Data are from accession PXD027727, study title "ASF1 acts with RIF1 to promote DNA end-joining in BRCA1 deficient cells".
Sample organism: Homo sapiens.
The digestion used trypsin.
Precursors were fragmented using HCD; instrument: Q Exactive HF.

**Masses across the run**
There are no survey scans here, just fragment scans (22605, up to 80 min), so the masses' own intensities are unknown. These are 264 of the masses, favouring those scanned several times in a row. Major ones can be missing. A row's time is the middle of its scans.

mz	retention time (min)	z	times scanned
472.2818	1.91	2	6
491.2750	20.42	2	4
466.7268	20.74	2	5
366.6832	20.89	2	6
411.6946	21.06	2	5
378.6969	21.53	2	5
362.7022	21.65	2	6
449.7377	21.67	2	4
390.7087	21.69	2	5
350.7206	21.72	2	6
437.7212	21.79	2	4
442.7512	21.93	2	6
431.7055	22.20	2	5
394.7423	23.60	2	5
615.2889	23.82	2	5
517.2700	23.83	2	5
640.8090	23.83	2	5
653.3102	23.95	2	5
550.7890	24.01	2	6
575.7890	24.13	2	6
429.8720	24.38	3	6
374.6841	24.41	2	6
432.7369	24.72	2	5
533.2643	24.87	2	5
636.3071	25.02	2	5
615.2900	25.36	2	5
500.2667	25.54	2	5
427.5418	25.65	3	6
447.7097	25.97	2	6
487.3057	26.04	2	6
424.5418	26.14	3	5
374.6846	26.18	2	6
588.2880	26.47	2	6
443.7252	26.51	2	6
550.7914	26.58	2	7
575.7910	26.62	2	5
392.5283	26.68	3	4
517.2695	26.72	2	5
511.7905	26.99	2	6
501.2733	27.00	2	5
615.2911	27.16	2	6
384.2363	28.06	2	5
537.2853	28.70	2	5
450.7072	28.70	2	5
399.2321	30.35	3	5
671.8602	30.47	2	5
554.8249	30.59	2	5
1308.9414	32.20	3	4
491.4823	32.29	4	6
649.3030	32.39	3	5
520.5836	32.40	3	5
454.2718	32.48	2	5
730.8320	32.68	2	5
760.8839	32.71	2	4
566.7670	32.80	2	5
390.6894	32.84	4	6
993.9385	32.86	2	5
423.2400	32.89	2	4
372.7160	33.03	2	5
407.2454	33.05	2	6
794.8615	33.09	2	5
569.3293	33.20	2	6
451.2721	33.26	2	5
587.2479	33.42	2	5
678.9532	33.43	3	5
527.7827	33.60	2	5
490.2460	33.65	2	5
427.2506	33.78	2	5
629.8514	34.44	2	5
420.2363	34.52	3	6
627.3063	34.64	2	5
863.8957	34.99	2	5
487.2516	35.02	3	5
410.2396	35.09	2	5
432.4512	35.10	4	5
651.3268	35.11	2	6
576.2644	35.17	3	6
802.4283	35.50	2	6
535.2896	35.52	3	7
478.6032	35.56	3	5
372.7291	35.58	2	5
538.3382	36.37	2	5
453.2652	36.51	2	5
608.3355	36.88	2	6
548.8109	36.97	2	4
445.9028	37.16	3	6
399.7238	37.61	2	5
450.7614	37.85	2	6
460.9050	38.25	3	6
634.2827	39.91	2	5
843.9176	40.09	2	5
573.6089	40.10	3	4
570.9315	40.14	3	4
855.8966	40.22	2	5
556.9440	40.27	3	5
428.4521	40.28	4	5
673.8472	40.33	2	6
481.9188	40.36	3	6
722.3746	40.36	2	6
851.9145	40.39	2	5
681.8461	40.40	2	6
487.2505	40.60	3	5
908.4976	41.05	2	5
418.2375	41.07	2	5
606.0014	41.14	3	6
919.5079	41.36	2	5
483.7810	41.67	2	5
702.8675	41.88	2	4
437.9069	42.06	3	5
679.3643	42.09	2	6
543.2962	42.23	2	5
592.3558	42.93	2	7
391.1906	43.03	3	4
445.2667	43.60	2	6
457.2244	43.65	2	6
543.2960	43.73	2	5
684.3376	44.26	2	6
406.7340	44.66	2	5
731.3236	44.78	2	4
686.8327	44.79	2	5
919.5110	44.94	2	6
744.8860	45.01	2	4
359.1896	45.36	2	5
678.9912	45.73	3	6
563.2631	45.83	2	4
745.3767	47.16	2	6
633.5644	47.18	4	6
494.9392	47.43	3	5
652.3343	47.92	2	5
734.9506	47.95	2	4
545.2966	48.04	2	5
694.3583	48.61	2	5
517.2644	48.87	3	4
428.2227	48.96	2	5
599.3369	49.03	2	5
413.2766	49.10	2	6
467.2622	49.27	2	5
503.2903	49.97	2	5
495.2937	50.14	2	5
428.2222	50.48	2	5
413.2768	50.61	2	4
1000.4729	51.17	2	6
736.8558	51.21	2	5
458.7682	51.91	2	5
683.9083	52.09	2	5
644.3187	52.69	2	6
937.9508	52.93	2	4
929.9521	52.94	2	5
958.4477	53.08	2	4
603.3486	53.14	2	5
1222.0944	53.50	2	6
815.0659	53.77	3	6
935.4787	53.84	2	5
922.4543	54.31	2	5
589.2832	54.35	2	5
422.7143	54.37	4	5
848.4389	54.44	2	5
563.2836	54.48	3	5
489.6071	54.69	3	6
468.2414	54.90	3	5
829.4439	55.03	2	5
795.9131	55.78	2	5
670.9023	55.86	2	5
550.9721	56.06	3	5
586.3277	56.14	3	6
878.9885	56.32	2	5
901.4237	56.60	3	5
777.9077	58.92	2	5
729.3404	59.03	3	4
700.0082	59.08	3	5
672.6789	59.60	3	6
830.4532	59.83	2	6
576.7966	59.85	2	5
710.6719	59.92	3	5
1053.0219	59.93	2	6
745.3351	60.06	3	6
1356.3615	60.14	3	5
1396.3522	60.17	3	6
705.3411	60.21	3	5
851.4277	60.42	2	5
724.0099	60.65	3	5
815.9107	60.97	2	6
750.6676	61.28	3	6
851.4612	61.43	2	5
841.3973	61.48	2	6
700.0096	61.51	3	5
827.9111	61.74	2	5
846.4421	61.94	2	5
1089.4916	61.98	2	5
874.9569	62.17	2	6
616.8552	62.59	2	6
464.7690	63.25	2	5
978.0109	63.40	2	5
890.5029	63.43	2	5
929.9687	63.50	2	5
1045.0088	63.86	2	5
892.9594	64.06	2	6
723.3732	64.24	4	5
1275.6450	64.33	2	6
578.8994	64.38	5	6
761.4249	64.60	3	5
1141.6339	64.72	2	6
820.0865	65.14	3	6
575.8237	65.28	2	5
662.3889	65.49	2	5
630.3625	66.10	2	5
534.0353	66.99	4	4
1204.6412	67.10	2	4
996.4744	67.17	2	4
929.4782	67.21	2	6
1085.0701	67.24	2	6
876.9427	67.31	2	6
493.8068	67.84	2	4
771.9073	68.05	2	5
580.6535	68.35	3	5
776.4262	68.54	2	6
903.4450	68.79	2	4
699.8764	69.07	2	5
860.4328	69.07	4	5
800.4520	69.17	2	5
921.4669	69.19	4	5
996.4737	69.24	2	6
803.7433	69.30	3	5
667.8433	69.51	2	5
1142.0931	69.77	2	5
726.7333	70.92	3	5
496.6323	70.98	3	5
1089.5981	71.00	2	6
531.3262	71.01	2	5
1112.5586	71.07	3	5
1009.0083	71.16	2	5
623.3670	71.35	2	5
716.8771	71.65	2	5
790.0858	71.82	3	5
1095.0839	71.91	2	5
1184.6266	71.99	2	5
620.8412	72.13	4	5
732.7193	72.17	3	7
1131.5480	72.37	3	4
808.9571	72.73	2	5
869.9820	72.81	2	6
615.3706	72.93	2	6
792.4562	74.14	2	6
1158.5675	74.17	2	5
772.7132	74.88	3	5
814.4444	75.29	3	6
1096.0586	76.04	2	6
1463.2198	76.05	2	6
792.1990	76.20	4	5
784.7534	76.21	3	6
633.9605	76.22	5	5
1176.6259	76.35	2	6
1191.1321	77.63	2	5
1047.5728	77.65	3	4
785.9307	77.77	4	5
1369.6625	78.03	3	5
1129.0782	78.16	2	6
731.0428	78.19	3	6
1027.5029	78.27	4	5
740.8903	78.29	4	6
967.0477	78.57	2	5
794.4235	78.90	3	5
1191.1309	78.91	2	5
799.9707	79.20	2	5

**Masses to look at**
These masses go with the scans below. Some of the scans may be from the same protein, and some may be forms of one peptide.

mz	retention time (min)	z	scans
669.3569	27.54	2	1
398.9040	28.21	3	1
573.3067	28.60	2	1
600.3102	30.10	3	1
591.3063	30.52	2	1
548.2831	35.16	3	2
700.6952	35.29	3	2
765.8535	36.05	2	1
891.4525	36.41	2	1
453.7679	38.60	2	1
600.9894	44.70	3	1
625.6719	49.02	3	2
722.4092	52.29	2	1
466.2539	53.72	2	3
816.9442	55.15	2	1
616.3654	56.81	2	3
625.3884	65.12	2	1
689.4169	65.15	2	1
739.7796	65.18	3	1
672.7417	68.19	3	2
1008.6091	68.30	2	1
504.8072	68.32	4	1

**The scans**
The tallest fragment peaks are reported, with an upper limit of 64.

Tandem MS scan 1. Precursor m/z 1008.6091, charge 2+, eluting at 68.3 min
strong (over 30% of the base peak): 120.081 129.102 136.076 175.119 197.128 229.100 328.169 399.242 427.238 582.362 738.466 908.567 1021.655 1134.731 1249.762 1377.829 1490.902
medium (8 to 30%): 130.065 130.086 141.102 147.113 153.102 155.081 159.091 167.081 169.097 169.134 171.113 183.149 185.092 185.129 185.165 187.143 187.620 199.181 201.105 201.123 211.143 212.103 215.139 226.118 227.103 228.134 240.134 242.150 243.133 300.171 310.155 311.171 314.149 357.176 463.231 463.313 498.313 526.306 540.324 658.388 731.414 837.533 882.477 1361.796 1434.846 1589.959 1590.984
Matched peaks: 129.102 (y1-18), 130.086 (y1-17), 147.113 (y1), 169.134 (a2), 171.113 (int. AV), 185.129 (int. LA), 197.128 (b2), 201.105 (int. PM-28), 226.118 (int. PQ), 229.100 (int. PM), 242.150 (int. LQ), 300.171 (a3), 310.155 (b3-18), 328.169 (b3), 357.176 (int. LQD), 399.242 (a4), 427.238 (b4), 498.313 (a5), 526.306 (b5), 540.324 (int. PMVVL), 582.362 (y5), 738.466 (y6), 837.533 (y7), 882.477 (b8), 908.567 (y8), 1021.655 (y9), 1134.731 (y10), 1249.762 (y11), 1377.829 (y12), 1434.846 (b13), 1490.902 (y13), 1589.959 (y14)
Possible sequences: {"VPMVVLQDILAVRPPQIK": "high, 99%"}
Source protein: Chromatin assembly factor 1 subunit A (CHAF1A, Q13111)

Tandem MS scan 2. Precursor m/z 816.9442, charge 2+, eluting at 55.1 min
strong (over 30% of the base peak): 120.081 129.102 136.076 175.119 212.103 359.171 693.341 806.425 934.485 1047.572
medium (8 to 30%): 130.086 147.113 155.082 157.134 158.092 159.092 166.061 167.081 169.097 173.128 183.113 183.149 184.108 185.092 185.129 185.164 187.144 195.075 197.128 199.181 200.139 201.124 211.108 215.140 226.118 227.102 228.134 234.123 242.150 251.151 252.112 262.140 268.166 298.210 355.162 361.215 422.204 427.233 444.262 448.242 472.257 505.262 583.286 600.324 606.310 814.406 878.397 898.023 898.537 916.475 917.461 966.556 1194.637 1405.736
Matched peaks: 120.081 (immonium F), 129.102 (y1-18), 130.086 (y1-17), 147.113 (y1), 200.139 (a2), 211.108 (b2-17), 228.134 (b2), 262.140 (y2), 359.171 (int. PNF), 422.204 (b4-17), 448.242 (y4), 472.257 (int. PNFL), 505.262 (y5), 606.310 (y6), 693.341 (y7), 806.425 (y8), 916.475 (y9-18), 917.461 (y9-17), 934.485 (y9), 1047.572 (y10), 1194.637 (y11), 1405.736 (y13)
Possible sequences: {"LNPNFLQLSTGSVDK": "fairly high, 90%"}
Source protein: CCR4-NOT transcription complex subunit 4 (CNOT4, O95628)

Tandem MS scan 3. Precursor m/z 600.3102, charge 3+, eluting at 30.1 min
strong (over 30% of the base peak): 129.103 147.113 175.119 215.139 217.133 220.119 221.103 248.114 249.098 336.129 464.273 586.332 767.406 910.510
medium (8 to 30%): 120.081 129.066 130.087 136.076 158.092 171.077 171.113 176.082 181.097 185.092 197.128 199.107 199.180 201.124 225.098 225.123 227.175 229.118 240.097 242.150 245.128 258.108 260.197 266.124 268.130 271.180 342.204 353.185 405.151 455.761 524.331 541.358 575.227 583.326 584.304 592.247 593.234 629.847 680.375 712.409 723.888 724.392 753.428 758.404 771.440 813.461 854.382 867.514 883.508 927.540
Matched peaks: 120.081 (immonium F), 158.092 (y1-17), 171.113 (int. PT-28), 175.119 (y1), 181.097 (int. PT-18), 185.092 (int. SP), 199.107 (int. PT), 217.133 (int. PF-28), 225.098 (int. HS), 245.128 (int. PF), 248.114 (b2-18), 249.098 (b2-17), 266.124 (b2), 271.180 (y4^2+), 336.129 (b3-17), 455.761 (y8-17^2+), 464.273 (y8^2+), 524.331 (y4-17), 541.358 (y4), 586.332 (y10^2+), 629.847 (y11^2+), 680.375 (y12^2+), 712.409 (y6-17), 723.888 (y13^2+), 724.392 (y13^2+ iso1), 758.404 (y14-18^2+), 767.406 (y14^2+), 813.461 (y7-17), 854.382 (b8-18), 910.510 (y8-17), 927.540 (y8)
Possible sequences: {"QHSSTSPFPTSTPLRR": "high, 99%"}
Source protein: Chromatin assembly factor 1 subunit A (CHAF1A, Q13111)

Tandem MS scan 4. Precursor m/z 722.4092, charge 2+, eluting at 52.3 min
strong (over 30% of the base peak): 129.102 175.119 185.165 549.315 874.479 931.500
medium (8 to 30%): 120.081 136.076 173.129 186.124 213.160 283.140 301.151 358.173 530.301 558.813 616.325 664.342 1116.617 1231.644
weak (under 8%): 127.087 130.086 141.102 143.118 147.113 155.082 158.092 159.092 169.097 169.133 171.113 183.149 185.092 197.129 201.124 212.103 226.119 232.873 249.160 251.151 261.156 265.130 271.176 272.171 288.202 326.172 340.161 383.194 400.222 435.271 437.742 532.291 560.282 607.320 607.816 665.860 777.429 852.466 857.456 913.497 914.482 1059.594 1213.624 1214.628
Matched peaks: 120.081 (immonium F), 127.087 (int. GP-28), 155.082 (int. GP), 158.092 (y1-17), 175.119 (y1), 185.165 (a2), 186.124 (int. GK), 213.160 (b2), 271.176 (y2-17), 288.202 (y2), 301.151 (int. N(deam)GK), 326.172 (int. PLD), 358.173 (int. N(deam)GKG), 383.194 (int. GPLD), 400.222 (int. VN(deam)GK), 435.271 (y3), 437.742 (y7^2+), 530.301 (y9^2+), 532.291 (y4-17), 549.315 (y4), 558.813 (y10^2+), 607.320 (y11-18^2+), 607.816 (y11-17^2+), 616.325 (y11^2+), 664.342 (y5), 665.860 (y12^2+), 777.429 (y6), 857.456 (y7-17), 874.479 (y7), 913.497 (y8-18), 914.482 (y8-17), 931.500 (y8), 1059.594 (y9), 1116.617 (y10), 1213.624 (y11-18), 1214.628 (y11-17), 1231.644 (y11)
Possible sequences: {"LVN(deam)GKGPLDNFLR": "high, 99%"}
Source protein: Chromatin assembly factor 1 subunit A (CHAF1A, Q13111)

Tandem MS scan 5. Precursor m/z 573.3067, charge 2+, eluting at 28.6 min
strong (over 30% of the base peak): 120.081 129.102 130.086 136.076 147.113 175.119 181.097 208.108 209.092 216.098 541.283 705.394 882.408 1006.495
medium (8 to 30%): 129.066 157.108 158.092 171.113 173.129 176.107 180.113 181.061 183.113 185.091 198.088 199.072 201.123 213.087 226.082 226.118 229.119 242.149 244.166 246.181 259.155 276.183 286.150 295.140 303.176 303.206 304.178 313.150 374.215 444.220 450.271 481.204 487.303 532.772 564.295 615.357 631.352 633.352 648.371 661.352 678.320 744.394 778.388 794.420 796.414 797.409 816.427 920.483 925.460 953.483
Matched peaks: 120.081 (immonium F), 129.102 (y1-18), 130.086 (y1-17), 147.113 (y1), 208.108 (b2-18), 209.092 (b2-17), 226.118 (b2), 246.181 (y2), 295.140 (b3-18), 303.206 (y3), 313.150 (b3), 450.271 (y4), 481.204 (b5-17), 564.295 (prec-18^2+), 648.371 (y6), 678.320 (b7-18), 705.394 (y7), 816.427 (y8-17), 882.408 (b9-18), 920.483 (y9)
Possible sequences: {"QPSQGPTFGVK": "high, 99%"}
Source protein: Monofunctional C1-tetrahydrofolate synthase, mitochondrial (MTHFD1L, Q6UB35)

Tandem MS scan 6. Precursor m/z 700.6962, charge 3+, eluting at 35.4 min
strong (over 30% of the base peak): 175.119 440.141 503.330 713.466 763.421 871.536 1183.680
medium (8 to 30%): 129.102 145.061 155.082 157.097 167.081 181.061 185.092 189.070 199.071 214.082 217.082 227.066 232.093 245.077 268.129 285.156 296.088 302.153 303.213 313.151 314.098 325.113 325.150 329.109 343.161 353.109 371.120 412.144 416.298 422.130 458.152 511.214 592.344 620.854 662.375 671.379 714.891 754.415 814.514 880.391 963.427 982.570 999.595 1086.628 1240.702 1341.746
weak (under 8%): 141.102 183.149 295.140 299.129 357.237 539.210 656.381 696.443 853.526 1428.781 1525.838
Matched peaks: 145.061 (int. SG), 155.082 (int. GP), 157.097 (int. PS-28), 167.081 (int. PS-18), 175.119 (y1), 185.092 (int. PS), 214.082 (int. SGS-18), 217.082 (a2), 227.066 (b2-18), 232.093 (int. SGS), 245.077 (b2), 295.140 (int. PSQ-18), 303.213 (y2), 313.151 (int. PSQ), 314.098 (b3-18), 343.161 (int. PSTG), 357.237 (y6^2+), 371.120 (b4-18), 416.298 (y3), 458.152 (b5-18), 503.330 (y4), 592.344 (y11^2+), 620.854 (y12^2+), 662.375 (y13-18^2+), 671.379 (y13^2+), 696.443 (y6-17), 713.466 (y6), 714.891 (y14^2+), 754.415 (y15-18^2+), 763.421 (y15^2+), 814.514 (y7), 853.526 (y8-18), 871.536 (y8), 982.570 (y9-17), 999.595 (y9), 1086.628 (y10), 1183.680 (y11), 1240.702 (y12), 1341.746 (y13), 1428.781 (y14), 1525.838 (y15)
Possible sequences: {"EDSGSVPSTGPSQGTPISLKR": "high, 99%"}
Source protein: Chromatin assembly factor 1 subunit A (CHAF1A, Q13111)

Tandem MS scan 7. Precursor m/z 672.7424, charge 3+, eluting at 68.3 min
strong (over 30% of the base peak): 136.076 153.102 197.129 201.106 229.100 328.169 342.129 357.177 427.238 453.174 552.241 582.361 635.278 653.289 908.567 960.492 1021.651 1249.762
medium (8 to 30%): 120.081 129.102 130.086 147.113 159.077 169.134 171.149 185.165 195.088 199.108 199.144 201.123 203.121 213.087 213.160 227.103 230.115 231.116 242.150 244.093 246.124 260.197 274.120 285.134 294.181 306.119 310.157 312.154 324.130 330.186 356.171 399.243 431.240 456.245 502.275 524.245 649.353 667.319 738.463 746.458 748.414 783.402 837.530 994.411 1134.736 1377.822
The same neutral mass as scan 1, in a different charge state and at about the same time. Shared peaks include scan 1's y5, y6, y7, y8, y9, y10, y11 and y12.
Matched peaks: 129.102 (y1-18), 130.086 (y1-17), 147.113 (y1), 169.134 (a2), 197.129 (b2), 260.197 (y2), 310.157 (b3-18), 328.169 (b3), 330.186 (int. MVV), 357.177 (int. LQD), 399.243 (a4), 427.238 (b4), 456.245 (int. VLQD), 582.361 (y5), 738.463 (y6), 837.530 (y7), 908.567 (y8), 1021.651 (y9), 1134.736 (y10), 1249.762 (y11), 1377.822 (y12)
Possible sequences: {"VPMVVLQDILAVRPPQIK": "high, 99%"}
Source protein: Chromatin assembly factor 1 subunit A (CHAF1A, Q13111)

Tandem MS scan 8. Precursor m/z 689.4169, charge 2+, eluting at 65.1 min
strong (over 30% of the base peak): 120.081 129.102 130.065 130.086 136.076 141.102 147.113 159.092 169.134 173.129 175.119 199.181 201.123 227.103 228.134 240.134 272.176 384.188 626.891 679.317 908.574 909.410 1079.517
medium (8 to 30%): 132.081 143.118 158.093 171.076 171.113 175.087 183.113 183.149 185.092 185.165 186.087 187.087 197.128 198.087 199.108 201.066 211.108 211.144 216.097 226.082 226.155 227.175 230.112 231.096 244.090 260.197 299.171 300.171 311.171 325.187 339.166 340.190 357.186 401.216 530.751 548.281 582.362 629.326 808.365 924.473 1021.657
Against scan 1, this peptide measures about 638.38 Da lighter. Recurring here: that scan's y1, y5, y8 and y9. Moved by the same mass: that scan's b8 to 244.090 (b2 here).
Matched peaks: 129.102 (y1-18), 130.086 (y1-17), 147.113 (y1), 216.097 (a2), 226.082 (b2-18), 244.090 (b2), 260.197 (y2), 339.166 (b3-18), 582.362 (y5), 908.574 (y8), 1021.657 (y9)
Possible sequences: {"QDILAVRPPQIK": "fairly high, 85%"}
Source protein: Chromatin assembly factor 1 subunit A (CHAF1A, Q13111)

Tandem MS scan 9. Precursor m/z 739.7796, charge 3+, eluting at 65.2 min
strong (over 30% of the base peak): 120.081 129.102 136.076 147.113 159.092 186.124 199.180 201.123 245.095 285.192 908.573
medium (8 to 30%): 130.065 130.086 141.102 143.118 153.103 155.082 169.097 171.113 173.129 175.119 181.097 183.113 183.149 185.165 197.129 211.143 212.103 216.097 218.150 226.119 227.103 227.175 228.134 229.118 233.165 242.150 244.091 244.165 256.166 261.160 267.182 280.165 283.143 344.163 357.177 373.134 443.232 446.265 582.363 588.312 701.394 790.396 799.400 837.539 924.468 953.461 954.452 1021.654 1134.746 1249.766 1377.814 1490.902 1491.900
Against scan 7, the neutral mass is about 201.11 Da heavier. The peaks in common include scan 7's y1, y5, y7, y8, y9, y10, y11 and y12.
Matched peaks: 129.102 (y1-18), 130.086 (y1-17), 147.113 (y1), 169.097 (b2-17), 183.113 (b4-17^2+), 186.124 (b2), 267.182 (b3-18), 285.192 (b3), 344.163 (int. VPM(ox)), 357.177 (int. LQD), 443.232 (int. VPM(ox)V), 446.265 (y8-17^2+), 582.363 (y5), 837.539 (y7), 908.573 (y8), 1021.654 (y9), 1134.746 (y10), 1249.766 (y11), 1377.814 (y12), 1490.902 (y13), 1491.900 (y13 iso1)
Possible sequences: {"GKVPM(ox)VVLQDILAVRPPQIK": "high, 99%"}
Source protein: Chromatin assembly factor 1 subunit A (CHAF1A, Q13111)

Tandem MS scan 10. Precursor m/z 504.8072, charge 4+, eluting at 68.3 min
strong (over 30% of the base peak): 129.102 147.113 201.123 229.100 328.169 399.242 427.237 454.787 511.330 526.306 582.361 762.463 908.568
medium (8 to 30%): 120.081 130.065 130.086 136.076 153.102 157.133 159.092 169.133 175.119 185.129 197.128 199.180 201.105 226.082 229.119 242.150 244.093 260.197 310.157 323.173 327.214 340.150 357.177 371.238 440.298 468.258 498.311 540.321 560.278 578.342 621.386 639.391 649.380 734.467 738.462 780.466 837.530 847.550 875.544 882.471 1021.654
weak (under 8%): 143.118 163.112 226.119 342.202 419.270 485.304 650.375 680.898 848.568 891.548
Same neutral mass as scan 1, at another charge and at about the same time. Shared peaks include that scan's b5, b8, y1, y5, y6, y7, y8 and y9.
Matched peaks: 129.102 (y1-18), 130.086 (y1-17), 147.113 (y1), 157.133 (int. LA-28), 169.133 (a2), 185.129 (int. LA), 197.128 (b2), 201.105 (int. PM-28), 201.123 (int. DI-28), 226.119 (int. PQ), 229.100 (int. PM), 229.119 (int. DI), 242.150 (int. LQ), 244.093 (int. QD), 260.197 (y2), 310.157 (b3-18), 323.173 (int. PPQ), 327.214 (int. AVR), 328.169 (b3), 342.202 (int. DIL), 357.177 (int. LQD), 399.242 (a4), 419.270 (y7^2+), 427.237 (b4), 440.298 (int. LAVR), 454.787 (y8^2+), 485.304 (y4), 498.311 (a5), 511.330 (y9^2+), 526.306 (b5), 540.321 (int. PMVVL), 582.361 (y5), 639.391 (b6), 680.898 (y12-17^2+), 738.462 (y6), 837.530 (y7), 882.471 (b8), 891.548 (y8-17), 908.568 (y8), 1021.654 (y9)
Possible sequences: {"VPMVVLQDILAVRPPQIK": "high, 99%"}
Source protein: Chromatin assembly factor 1 subunit A (CHAF1A, Q13111)

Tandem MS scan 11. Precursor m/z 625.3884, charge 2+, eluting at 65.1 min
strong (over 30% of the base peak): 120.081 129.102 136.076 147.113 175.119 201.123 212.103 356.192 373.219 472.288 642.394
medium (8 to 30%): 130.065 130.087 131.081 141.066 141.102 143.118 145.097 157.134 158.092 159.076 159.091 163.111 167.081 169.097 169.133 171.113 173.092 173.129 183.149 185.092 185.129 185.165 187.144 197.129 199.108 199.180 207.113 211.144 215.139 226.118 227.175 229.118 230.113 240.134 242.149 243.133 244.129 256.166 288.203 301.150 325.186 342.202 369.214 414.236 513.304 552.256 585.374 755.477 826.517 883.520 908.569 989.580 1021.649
Matched peaks: 129.102 (y1-18), 130.087 (y1-17), 147.113 (y1), 201.123 (a2), 229.118 (b2), 342.202 (b3), 908.569 (y8), 1021.649 (y9)
Possible sequences: {"DILAVRPPQIK": "very low, 30%"}
Source protein: Chromatin assembly factor 1 subunit A (CHAF1A, Q13111), if the peptide is right

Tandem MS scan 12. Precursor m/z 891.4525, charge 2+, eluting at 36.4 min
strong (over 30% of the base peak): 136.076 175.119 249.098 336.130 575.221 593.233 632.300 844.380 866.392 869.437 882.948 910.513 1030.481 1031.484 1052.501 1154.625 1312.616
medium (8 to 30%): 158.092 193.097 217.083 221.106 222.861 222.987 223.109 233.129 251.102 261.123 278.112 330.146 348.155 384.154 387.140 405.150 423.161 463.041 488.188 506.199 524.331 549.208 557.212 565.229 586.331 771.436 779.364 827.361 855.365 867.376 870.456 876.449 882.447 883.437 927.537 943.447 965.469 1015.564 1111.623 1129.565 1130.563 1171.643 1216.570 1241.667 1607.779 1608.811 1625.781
Relative to scan 3, the neutral mass is about 17.02 Da lighter. Shared peaks include that scan's y1, y8 and y10^2+. Shifted by that mass: scan 3's b2 to 249.098.
Matched peaks: 158.092 (y1-17), 175.119 (y1), 221.106 (a2), 249.098 (b2), 336.130 (b3), 405.150 (b4-18), 423.161 (b4), 506.199 (b5-18), 524.331 (y4-17), 586.331 (y10^2+), 593.233 (b6-18), 855.365 (b8), 882.447 (prec-18^2+), 882.948 (prec-18^2+ iso1), 910.513 (y8-17), 927.537 (y8), 1154.625 (y10-17), 1241.667 (y11-17), 1607.779 (b15)
Possible sequences: {"(pyro)-QHSSTSPFPTSTPLRR": "fairly high, 90%"}
Source protein: Chromatin assembly factor 1 subunit A (CHAF1A, Q13111)
Probably mixed in: TDYNASVSVPDSSGPER, 2+, precursor 890.91. Ions: 217.083 (b2), 632.300 (y6), 844.380 (y8), 943.447 (y9), 1030.481 (y10)

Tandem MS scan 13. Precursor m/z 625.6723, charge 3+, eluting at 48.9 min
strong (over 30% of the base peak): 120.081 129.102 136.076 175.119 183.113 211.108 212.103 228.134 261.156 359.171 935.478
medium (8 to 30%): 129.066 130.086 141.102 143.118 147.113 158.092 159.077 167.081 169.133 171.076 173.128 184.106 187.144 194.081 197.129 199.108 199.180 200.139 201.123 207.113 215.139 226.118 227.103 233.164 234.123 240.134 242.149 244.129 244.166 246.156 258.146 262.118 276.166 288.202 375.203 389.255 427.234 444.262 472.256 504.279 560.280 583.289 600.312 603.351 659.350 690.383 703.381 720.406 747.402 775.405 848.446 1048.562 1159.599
Compared with scan 2, the neutral mass is about 242.12 Da heavier. Recurring here: scan 2's b2 and y1. Shifted by that mass: that scan's y6 to 848.446 (y8 here), y7 to 935.478 (y9 here), y8 to 1048.562 (y10 here).
Matched peaks: 120.081 (immonium F), 129.102 (y1-18), 130.086 (y1-17), 147.113 (y1), 200.139 (a2), 211.108 (b2-17), 228.134 (b2), 244.129 (y2-17), 261.156 (y2), 359.171 (int. PNF), 375.203 (int. NFL), 389.255 (y3), 472.256 (int. PNFL), 504.279 (y4), 600.312 (int. PNFLQ), 603.351 (y5), 690.383 (y6), 747.402 (y7), 848.446 (y8), 935.478 (y9), 1048.562 (y10), 1159.599 (y11-17)
Possible sequences: {"LNPNFLQLSTGSVDKNK": "high, 99%"}
Source protein: CCR4-NOT transcription complex subunit 4 (CNOT4, O95628)

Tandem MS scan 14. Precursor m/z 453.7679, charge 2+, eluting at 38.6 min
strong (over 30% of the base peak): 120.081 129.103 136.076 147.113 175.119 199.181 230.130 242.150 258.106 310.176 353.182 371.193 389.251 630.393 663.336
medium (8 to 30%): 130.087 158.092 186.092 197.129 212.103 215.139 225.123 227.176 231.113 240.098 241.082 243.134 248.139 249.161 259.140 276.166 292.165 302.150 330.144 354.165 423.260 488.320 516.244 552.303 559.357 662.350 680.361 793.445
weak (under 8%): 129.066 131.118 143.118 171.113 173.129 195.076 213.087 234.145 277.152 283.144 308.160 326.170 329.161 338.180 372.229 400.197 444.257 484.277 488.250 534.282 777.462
Matched peaks: 129.103 (y1-18), 130.087 (y1-17), 136.076 (immonium Y), 147.113 (y1), 199.181 (a2), 227.176 (b2), 292.165 (y2-18), 310.176 (y2), 353.182 (int. LQE-18), 371.193 (int. LQE), 423.260 (y3), 484.277 (b4), 552.303 (y4), 662.350 (y5-18), 663.336 (y5-17), 680.361 (y5), 793.445 (y6)
Possible sequences: {"LLQELYK": "high, 98%"}
Source protein: CCR4-NOT transcription complex subunit 4 (CNOT4, O95628) (or a close relative)
Probably mixed in: QFAAVLTR, 2+, precursor 453.26. Ions: 175.119 (y1), 276.166 (y2), 389.251 (y3), 488.320 (y4), 559.357 (y5), 630.393 (y6), 777.462 (y7)

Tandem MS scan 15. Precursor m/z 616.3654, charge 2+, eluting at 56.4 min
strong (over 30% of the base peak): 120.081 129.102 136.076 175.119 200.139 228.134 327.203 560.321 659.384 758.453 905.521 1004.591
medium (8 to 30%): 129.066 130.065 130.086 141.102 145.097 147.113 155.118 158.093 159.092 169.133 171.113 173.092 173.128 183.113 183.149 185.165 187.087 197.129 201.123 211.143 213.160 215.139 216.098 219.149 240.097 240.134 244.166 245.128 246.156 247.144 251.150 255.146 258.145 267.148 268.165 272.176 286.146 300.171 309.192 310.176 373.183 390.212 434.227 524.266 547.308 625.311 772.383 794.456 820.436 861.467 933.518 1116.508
Matched peaks: 120.081 (immonium F), 158.093 (y1-17), 171.113 (int. GL), 173.128 (int. LS-28), 175.119 (y1), 183.113 (int. LS-18), 185.165 (int. LV-28), 200.139 (a2), 201.123 (int. LS), 213.160 (int. LV), 216.098 (int. SQ), 219.149 (int. VF-28), 228.134 (b2), 240.134 (int. GLS-18), 247.144 (int. VF), 258.145 (int. GLS), 309.192 (b3-18), 310.176 (b3-17), 327.203 (b3), 373.183 (y3-17), 390.212 (y3), 560.321 (y5), 659.384 (y6), 758.453 (y7), 905.521 (y8), 1004.591 (y9)
Possible sequences: {"NLVFVVGLSQR": "high, 99%"}
Source protein: CCR4-NOT transcription complex subunit 4 (CNOT4, O95628)

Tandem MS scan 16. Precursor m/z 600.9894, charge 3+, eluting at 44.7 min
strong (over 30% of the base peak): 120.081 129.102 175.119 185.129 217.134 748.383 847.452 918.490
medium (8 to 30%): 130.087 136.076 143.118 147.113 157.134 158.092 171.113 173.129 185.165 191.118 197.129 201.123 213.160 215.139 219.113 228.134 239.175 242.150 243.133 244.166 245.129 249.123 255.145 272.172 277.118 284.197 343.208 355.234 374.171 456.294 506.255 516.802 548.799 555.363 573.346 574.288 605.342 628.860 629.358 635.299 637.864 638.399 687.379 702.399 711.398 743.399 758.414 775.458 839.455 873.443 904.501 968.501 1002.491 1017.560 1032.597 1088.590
Matched peaks: 120.081 (immonium F), 158.092 (y1-17), 175.119 (y1), 191.118 (a2), 219.113 (b2), 255.145 (y2-17), 272.172 (y2), 284.197 (int. VLA), 343.208 (y3), 374.171 (int. PFE), 456.294 (y4), 516.802 (y9-64^2+), 548.799 (y9^2+), 555.363 (y5), 573.346 (y10-64^2+), 605.342 (y10^2+), 638.399 (y6-64), 702.399 (y6), 711.398 (y12-64^2+), 743.399 (y12^2+), 775.458 (y7-64), 839.455 (y7), 904.501 (y8-64), 968.501 (y8), 1032.597 (y9-64)
Possible sequences: {"FAPFEIKEHM(ox)VLAPR": "high, 99%"}
Source protein: Chromatin assembly factor 1 subunit A (CHAF1A, Q13111)

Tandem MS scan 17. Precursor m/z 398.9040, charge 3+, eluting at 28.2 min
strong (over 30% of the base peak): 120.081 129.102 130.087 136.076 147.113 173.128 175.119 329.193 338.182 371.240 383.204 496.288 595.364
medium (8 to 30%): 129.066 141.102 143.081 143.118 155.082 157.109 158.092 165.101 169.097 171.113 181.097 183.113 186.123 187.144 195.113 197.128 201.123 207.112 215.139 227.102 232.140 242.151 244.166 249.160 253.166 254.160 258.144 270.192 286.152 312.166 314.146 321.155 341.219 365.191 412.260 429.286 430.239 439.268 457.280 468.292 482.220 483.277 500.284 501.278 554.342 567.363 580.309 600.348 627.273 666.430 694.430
Matched peaks: 157.109 (y1-18), 158.092 (y1-17), 165.101 (y3^2+), 175.119 (y1), 207.112 (y4-17^2+), 232.140 (y2), 254.160 (b2), 312.166 (y3-17), 329.193 (y3), 365.191 (b3-18), 383.204 (b3), 430.239 (y4), 468.292 (a4), 483.277 (y5-18), 496.288 (b4), 501.278 (y5), 567.363 (a5), 595.364 (b5), 600.348 (y6), 666.430 (a6), 694.430 (b6)
Possible sequences: {"RPEIVVATPGR": "high, 99%"}
Source protein: ATP-dependent RNA helicase DDX24 (DDX24, Q9GZR7)

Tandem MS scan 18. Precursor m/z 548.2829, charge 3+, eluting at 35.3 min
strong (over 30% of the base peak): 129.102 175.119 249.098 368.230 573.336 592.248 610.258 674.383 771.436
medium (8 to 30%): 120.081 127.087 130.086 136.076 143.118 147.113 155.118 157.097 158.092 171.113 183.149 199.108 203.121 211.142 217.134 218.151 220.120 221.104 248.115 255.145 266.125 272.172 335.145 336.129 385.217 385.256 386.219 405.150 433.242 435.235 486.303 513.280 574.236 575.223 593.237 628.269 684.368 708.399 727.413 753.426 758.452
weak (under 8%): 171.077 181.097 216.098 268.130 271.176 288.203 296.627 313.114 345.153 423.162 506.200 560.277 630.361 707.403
Matched peaks: 120.081 (immonium F), 158.092 (y1-17), 171.113 (int. PT-28), 175.119 (y1), 181.097 (int. PT-18), 183.149 (int. PL-28), 199.108 (int. PT), 211.142 (int. PL), 248.115 (b2-18), 249.098 (b2-17), 266.125 (b2), 271.176 (y2-17), 288.203 (y2), 335.145 (b3-18), 336.129 (b3-17), 368.230 (y3-17), 385.256 (y3), 386.219 (y7^2+), 423.162 (b4-17), 486.303 (y4), 573.336 (y5), 610.258 (b6-18), 628.269 (b6), 674.383 (y6), 753.426 (y7-18), 771.436 (y7)
Possible sequences: {"QHSSTSPFPTSTPLR": "high, 99%"}
Source protein: Chromatin assembly factor 1 subunit A (CHAF1A, Q13111)

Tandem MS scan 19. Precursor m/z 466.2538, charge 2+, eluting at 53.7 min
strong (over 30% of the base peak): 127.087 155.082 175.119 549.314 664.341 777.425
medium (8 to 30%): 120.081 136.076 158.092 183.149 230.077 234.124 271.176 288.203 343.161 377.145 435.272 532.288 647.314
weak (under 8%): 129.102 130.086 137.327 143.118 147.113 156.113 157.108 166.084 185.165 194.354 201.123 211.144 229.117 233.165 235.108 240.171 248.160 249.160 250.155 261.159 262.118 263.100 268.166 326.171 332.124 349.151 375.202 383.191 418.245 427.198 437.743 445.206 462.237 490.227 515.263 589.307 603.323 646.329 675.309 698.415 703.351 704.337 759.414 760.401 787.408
Compared with scan 4, the neutral mass is about 512.31 Da lighter. The peaks in common include scan 4's y1, y2, y3, y4, y5, y6 and y7^2+.
Matched peaks: 120.081 (immonium F), 127.087 (a2), 155.082 (b2), 157.108 (y1-18), 158.092 (y1-17), 175.119 (y1), 183.149 (int. PL-28), 201.123 (int. LD-28), 211.144 (int. PL), 229.117 (int. LD), 230.077 (int. DN), 233.165 (int. FL-28), 234.124 (int. NF-28), 240.171 (a3), 250.155 (b3-18), 261.159 (int. FL), 262.118 (int. NF), 268.166 (b3), 271.176 (y2-17), 288.203 (y2), 326.171 (int. PLD), 343.161 (int. LDN), 375.202 (int. NFL), 377.145 (int. DNF), 383.191 (b4), 418.245 (y3-17), 435.272 (y3), 437.743 (y7^2+), 490.227 (int. LDNF), 532.288 (y4-17), 549.314 (y4), 646.329 (y5-18), 647.314 (y5-17), 664.341 (y5), 759.414 (y6-18), 760.401 (y6-17), 777.425 (y6)
Possible sequences: {"GPLDNFLR": "high, 99%"}
Source protein: Chromatin assembly factor 1 subunit A (CHAF1A, Q13111)

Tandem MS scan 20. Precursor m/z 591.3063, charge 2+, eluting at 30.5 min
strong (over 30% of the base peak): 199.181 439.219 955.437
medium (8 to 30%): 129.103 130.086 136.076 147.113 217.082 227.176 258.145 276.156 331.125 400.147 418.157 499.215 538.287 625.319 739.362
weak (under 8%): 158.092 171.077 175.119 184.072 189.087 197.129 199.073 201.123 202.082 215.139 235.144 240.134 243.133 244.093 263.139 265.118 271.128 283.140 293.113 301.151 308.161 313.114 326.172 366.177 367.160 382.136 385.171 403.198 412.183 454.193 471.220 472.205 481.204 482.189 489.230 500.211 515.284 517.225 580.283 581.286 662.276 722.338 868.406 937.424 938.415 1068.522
Matched peaks: 129.103 (y1-18), 130.086 (y1-17), 136.076 (immonium Y), 147.113 (y1), 184.072 (int. NS-18), 189.087 (int. SE-28), 199.073 (int. SE-18), 199.181 (a2), 201.123 (int. IS), 202.082 (int. NS), 217.082 (int. SE), 227.176 (b2), 235.144 (int. VY-28), 244.093 (int. EN), 258.145 (y2-18), 263.139 (int. VY), 265.118 (int. YE-28), 276.156 (y2), 283.140 (int. NSV-18), 293.113 (int. YE), 301.151 (int. NSV), 313.114 (int. SEN-18), 331.125 (int. SEN), 418.157 (int. SENS), 439.219 (y3), 538.287 (y4), 625.319 (y5), 722.338 (y6-17), 739.362 (y6), 868.406 (y7), 937.424 (y8-18), 938.415 (y8-17), 955.437 (y8), 1068.522 (y9)
Possible sequences: {"LISENSVYEK": "high, 99%"}
Source protein: Chromatin assembly factor 1 subunit A (CHAF1A, Q13111)

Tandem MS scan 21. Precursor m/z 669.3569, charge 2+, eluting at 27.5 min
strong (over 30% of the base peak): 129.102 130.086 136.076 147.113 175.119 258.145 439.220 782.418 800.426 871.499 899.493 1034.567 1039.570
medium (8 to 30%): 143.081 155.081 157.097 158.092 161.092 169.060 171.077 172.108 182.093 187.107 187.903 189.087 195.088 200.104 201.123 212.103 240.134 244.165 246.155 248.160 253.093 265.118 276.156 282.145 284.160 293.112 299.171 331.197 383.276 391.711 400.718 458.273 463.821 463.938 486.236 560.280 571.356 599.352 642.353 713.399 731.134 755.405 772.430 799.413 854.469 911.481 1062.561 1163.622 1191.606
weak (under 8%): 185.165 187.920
Relative to scan 20, the neutral mass is about 156.10 Da heavier. Shared peaks include that scan's y1, y2 and y3. Moved by the same mass: scan 20's b2 to 383.276 (b3 here).
Matched peaks: 129.102 (y1-18), 130.086 (y1-17), 136.076 (immonium Y), 147.113 (y1), 187.107 (int. SV), 201.123 (int. IS), 258.145 (y2-18), 265.118 (int. YE-28), 276.156 (y2), 293.112 (int. YE), 383.276 (b3), 391.711 (b7-18^2+), 400.718 (b7^2+), 439.220 (y3), 571.356 (a5), 599.352 (b5), 713.399 (b6), 772.430 (a7), 782.418 (b7-18), 800.426 (b7), 871.499 (a8), 899.493 (b8), 1034.567 (a9), 1062.561 (b9), 1191.606 (b10)
Possible sequences: {"RLISENSVYEK": "high, 99%"}
Source protein: Chromatin assembly factor 1 subunit A (CHAF1A, Q13111)

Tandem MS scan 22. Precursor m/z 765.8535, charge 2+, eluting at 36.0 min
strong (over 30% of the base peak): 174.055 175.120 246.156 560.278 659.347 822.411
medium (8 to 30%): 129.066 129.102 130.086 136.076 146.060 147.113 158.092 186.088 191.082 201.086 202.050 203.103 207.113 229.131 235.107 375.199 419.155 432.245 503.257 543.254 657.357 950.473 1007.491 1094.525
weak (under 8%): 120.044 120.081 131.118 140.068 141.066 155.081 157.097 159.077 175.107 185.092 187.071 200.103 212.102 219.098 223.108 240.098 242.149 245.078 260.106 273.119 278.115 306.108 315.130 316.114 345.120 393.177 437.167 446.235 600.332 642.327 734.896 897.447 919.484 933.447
Matched peaks: nothing assigned
Possible sequences: no reliable match

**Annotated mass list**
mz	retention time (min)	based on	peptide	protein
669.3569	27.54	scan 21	RLISENSVYEK	CHAF1A
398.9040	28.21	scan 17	RPEIVVATPGR	DDX24
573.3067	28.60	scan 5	QPSQGPTFGVK	MTHFD1L
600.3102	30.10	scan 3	QHSSTSPFPTSTPLRR	CHAF1A
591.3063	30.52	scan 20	LISENSVYEK	CHAF1A
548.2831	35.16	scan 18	QHSSTSPFPTSTPLR	CHAF1A
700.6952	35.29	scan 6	EDSGSVPSTGPSQGTPISLKR	CHAF1A
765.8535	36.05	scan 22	unlabelled	-
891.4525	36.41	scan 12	(pyro)-QHSSTSPFPTSTPLRR	CHAF1A
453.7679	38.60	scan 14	LLQELYK	CNOT4 (or a close relative)
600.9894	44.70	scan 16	FAPFEIKEHM(ox)VLAPR	CHAF1A
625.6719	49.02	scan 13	LNPNFLQLSTGSVDKNK	CNOT4
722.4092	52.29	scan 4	LVN(deam)GKGPLDNFLR	CHAF1A
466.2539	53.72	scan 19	GPLDNFLR	CHAF1A
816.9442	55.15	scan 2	LNPNFLQLSTGSVDK	CNOT4
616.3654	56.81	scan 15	NLVFVVGLSQR	CNOT4
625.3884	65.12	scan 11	DILAVRPPQIK (only a guess)	CHAF1A, if the peptide is right
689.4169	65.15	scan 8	QDILAVRPPQIK	CHAF1A
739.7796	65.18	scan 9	GKVPM(ox)VVLQDILAVRPPQIK	CHAF1A
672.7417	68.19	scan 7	VPMVVLQDILAVRPPQIK	CHAF1A
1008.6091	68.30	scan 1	VPMVVLQDILAVRPPQIK	CHAF1A
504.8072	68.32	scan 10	VPMVVLQDILAVRPPQIK	CHAF1A

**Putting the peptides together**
- Scans 1, 3, 4, 6, 7, 8, 9, 10, 12, 16, 18, 19, 20 and 21: 11 peptides of Chromatin assembly factor 1 subunit A (CHAF1A, Q13111). These scans cover residues 91-103, 235-254, 305-320, 468-482, 800-810 and 851-871 of its 956 residues. Scan 11 may belong here too.
- Scans 2, 13, 14 and 15: 4 peptides of CCR4-NOT transcription complex subunit 4 (CNOT4, O95628). These scans cover residues 109-119 and 240-263 of its 575 residues. 1 of the peptides could also come from a close relative.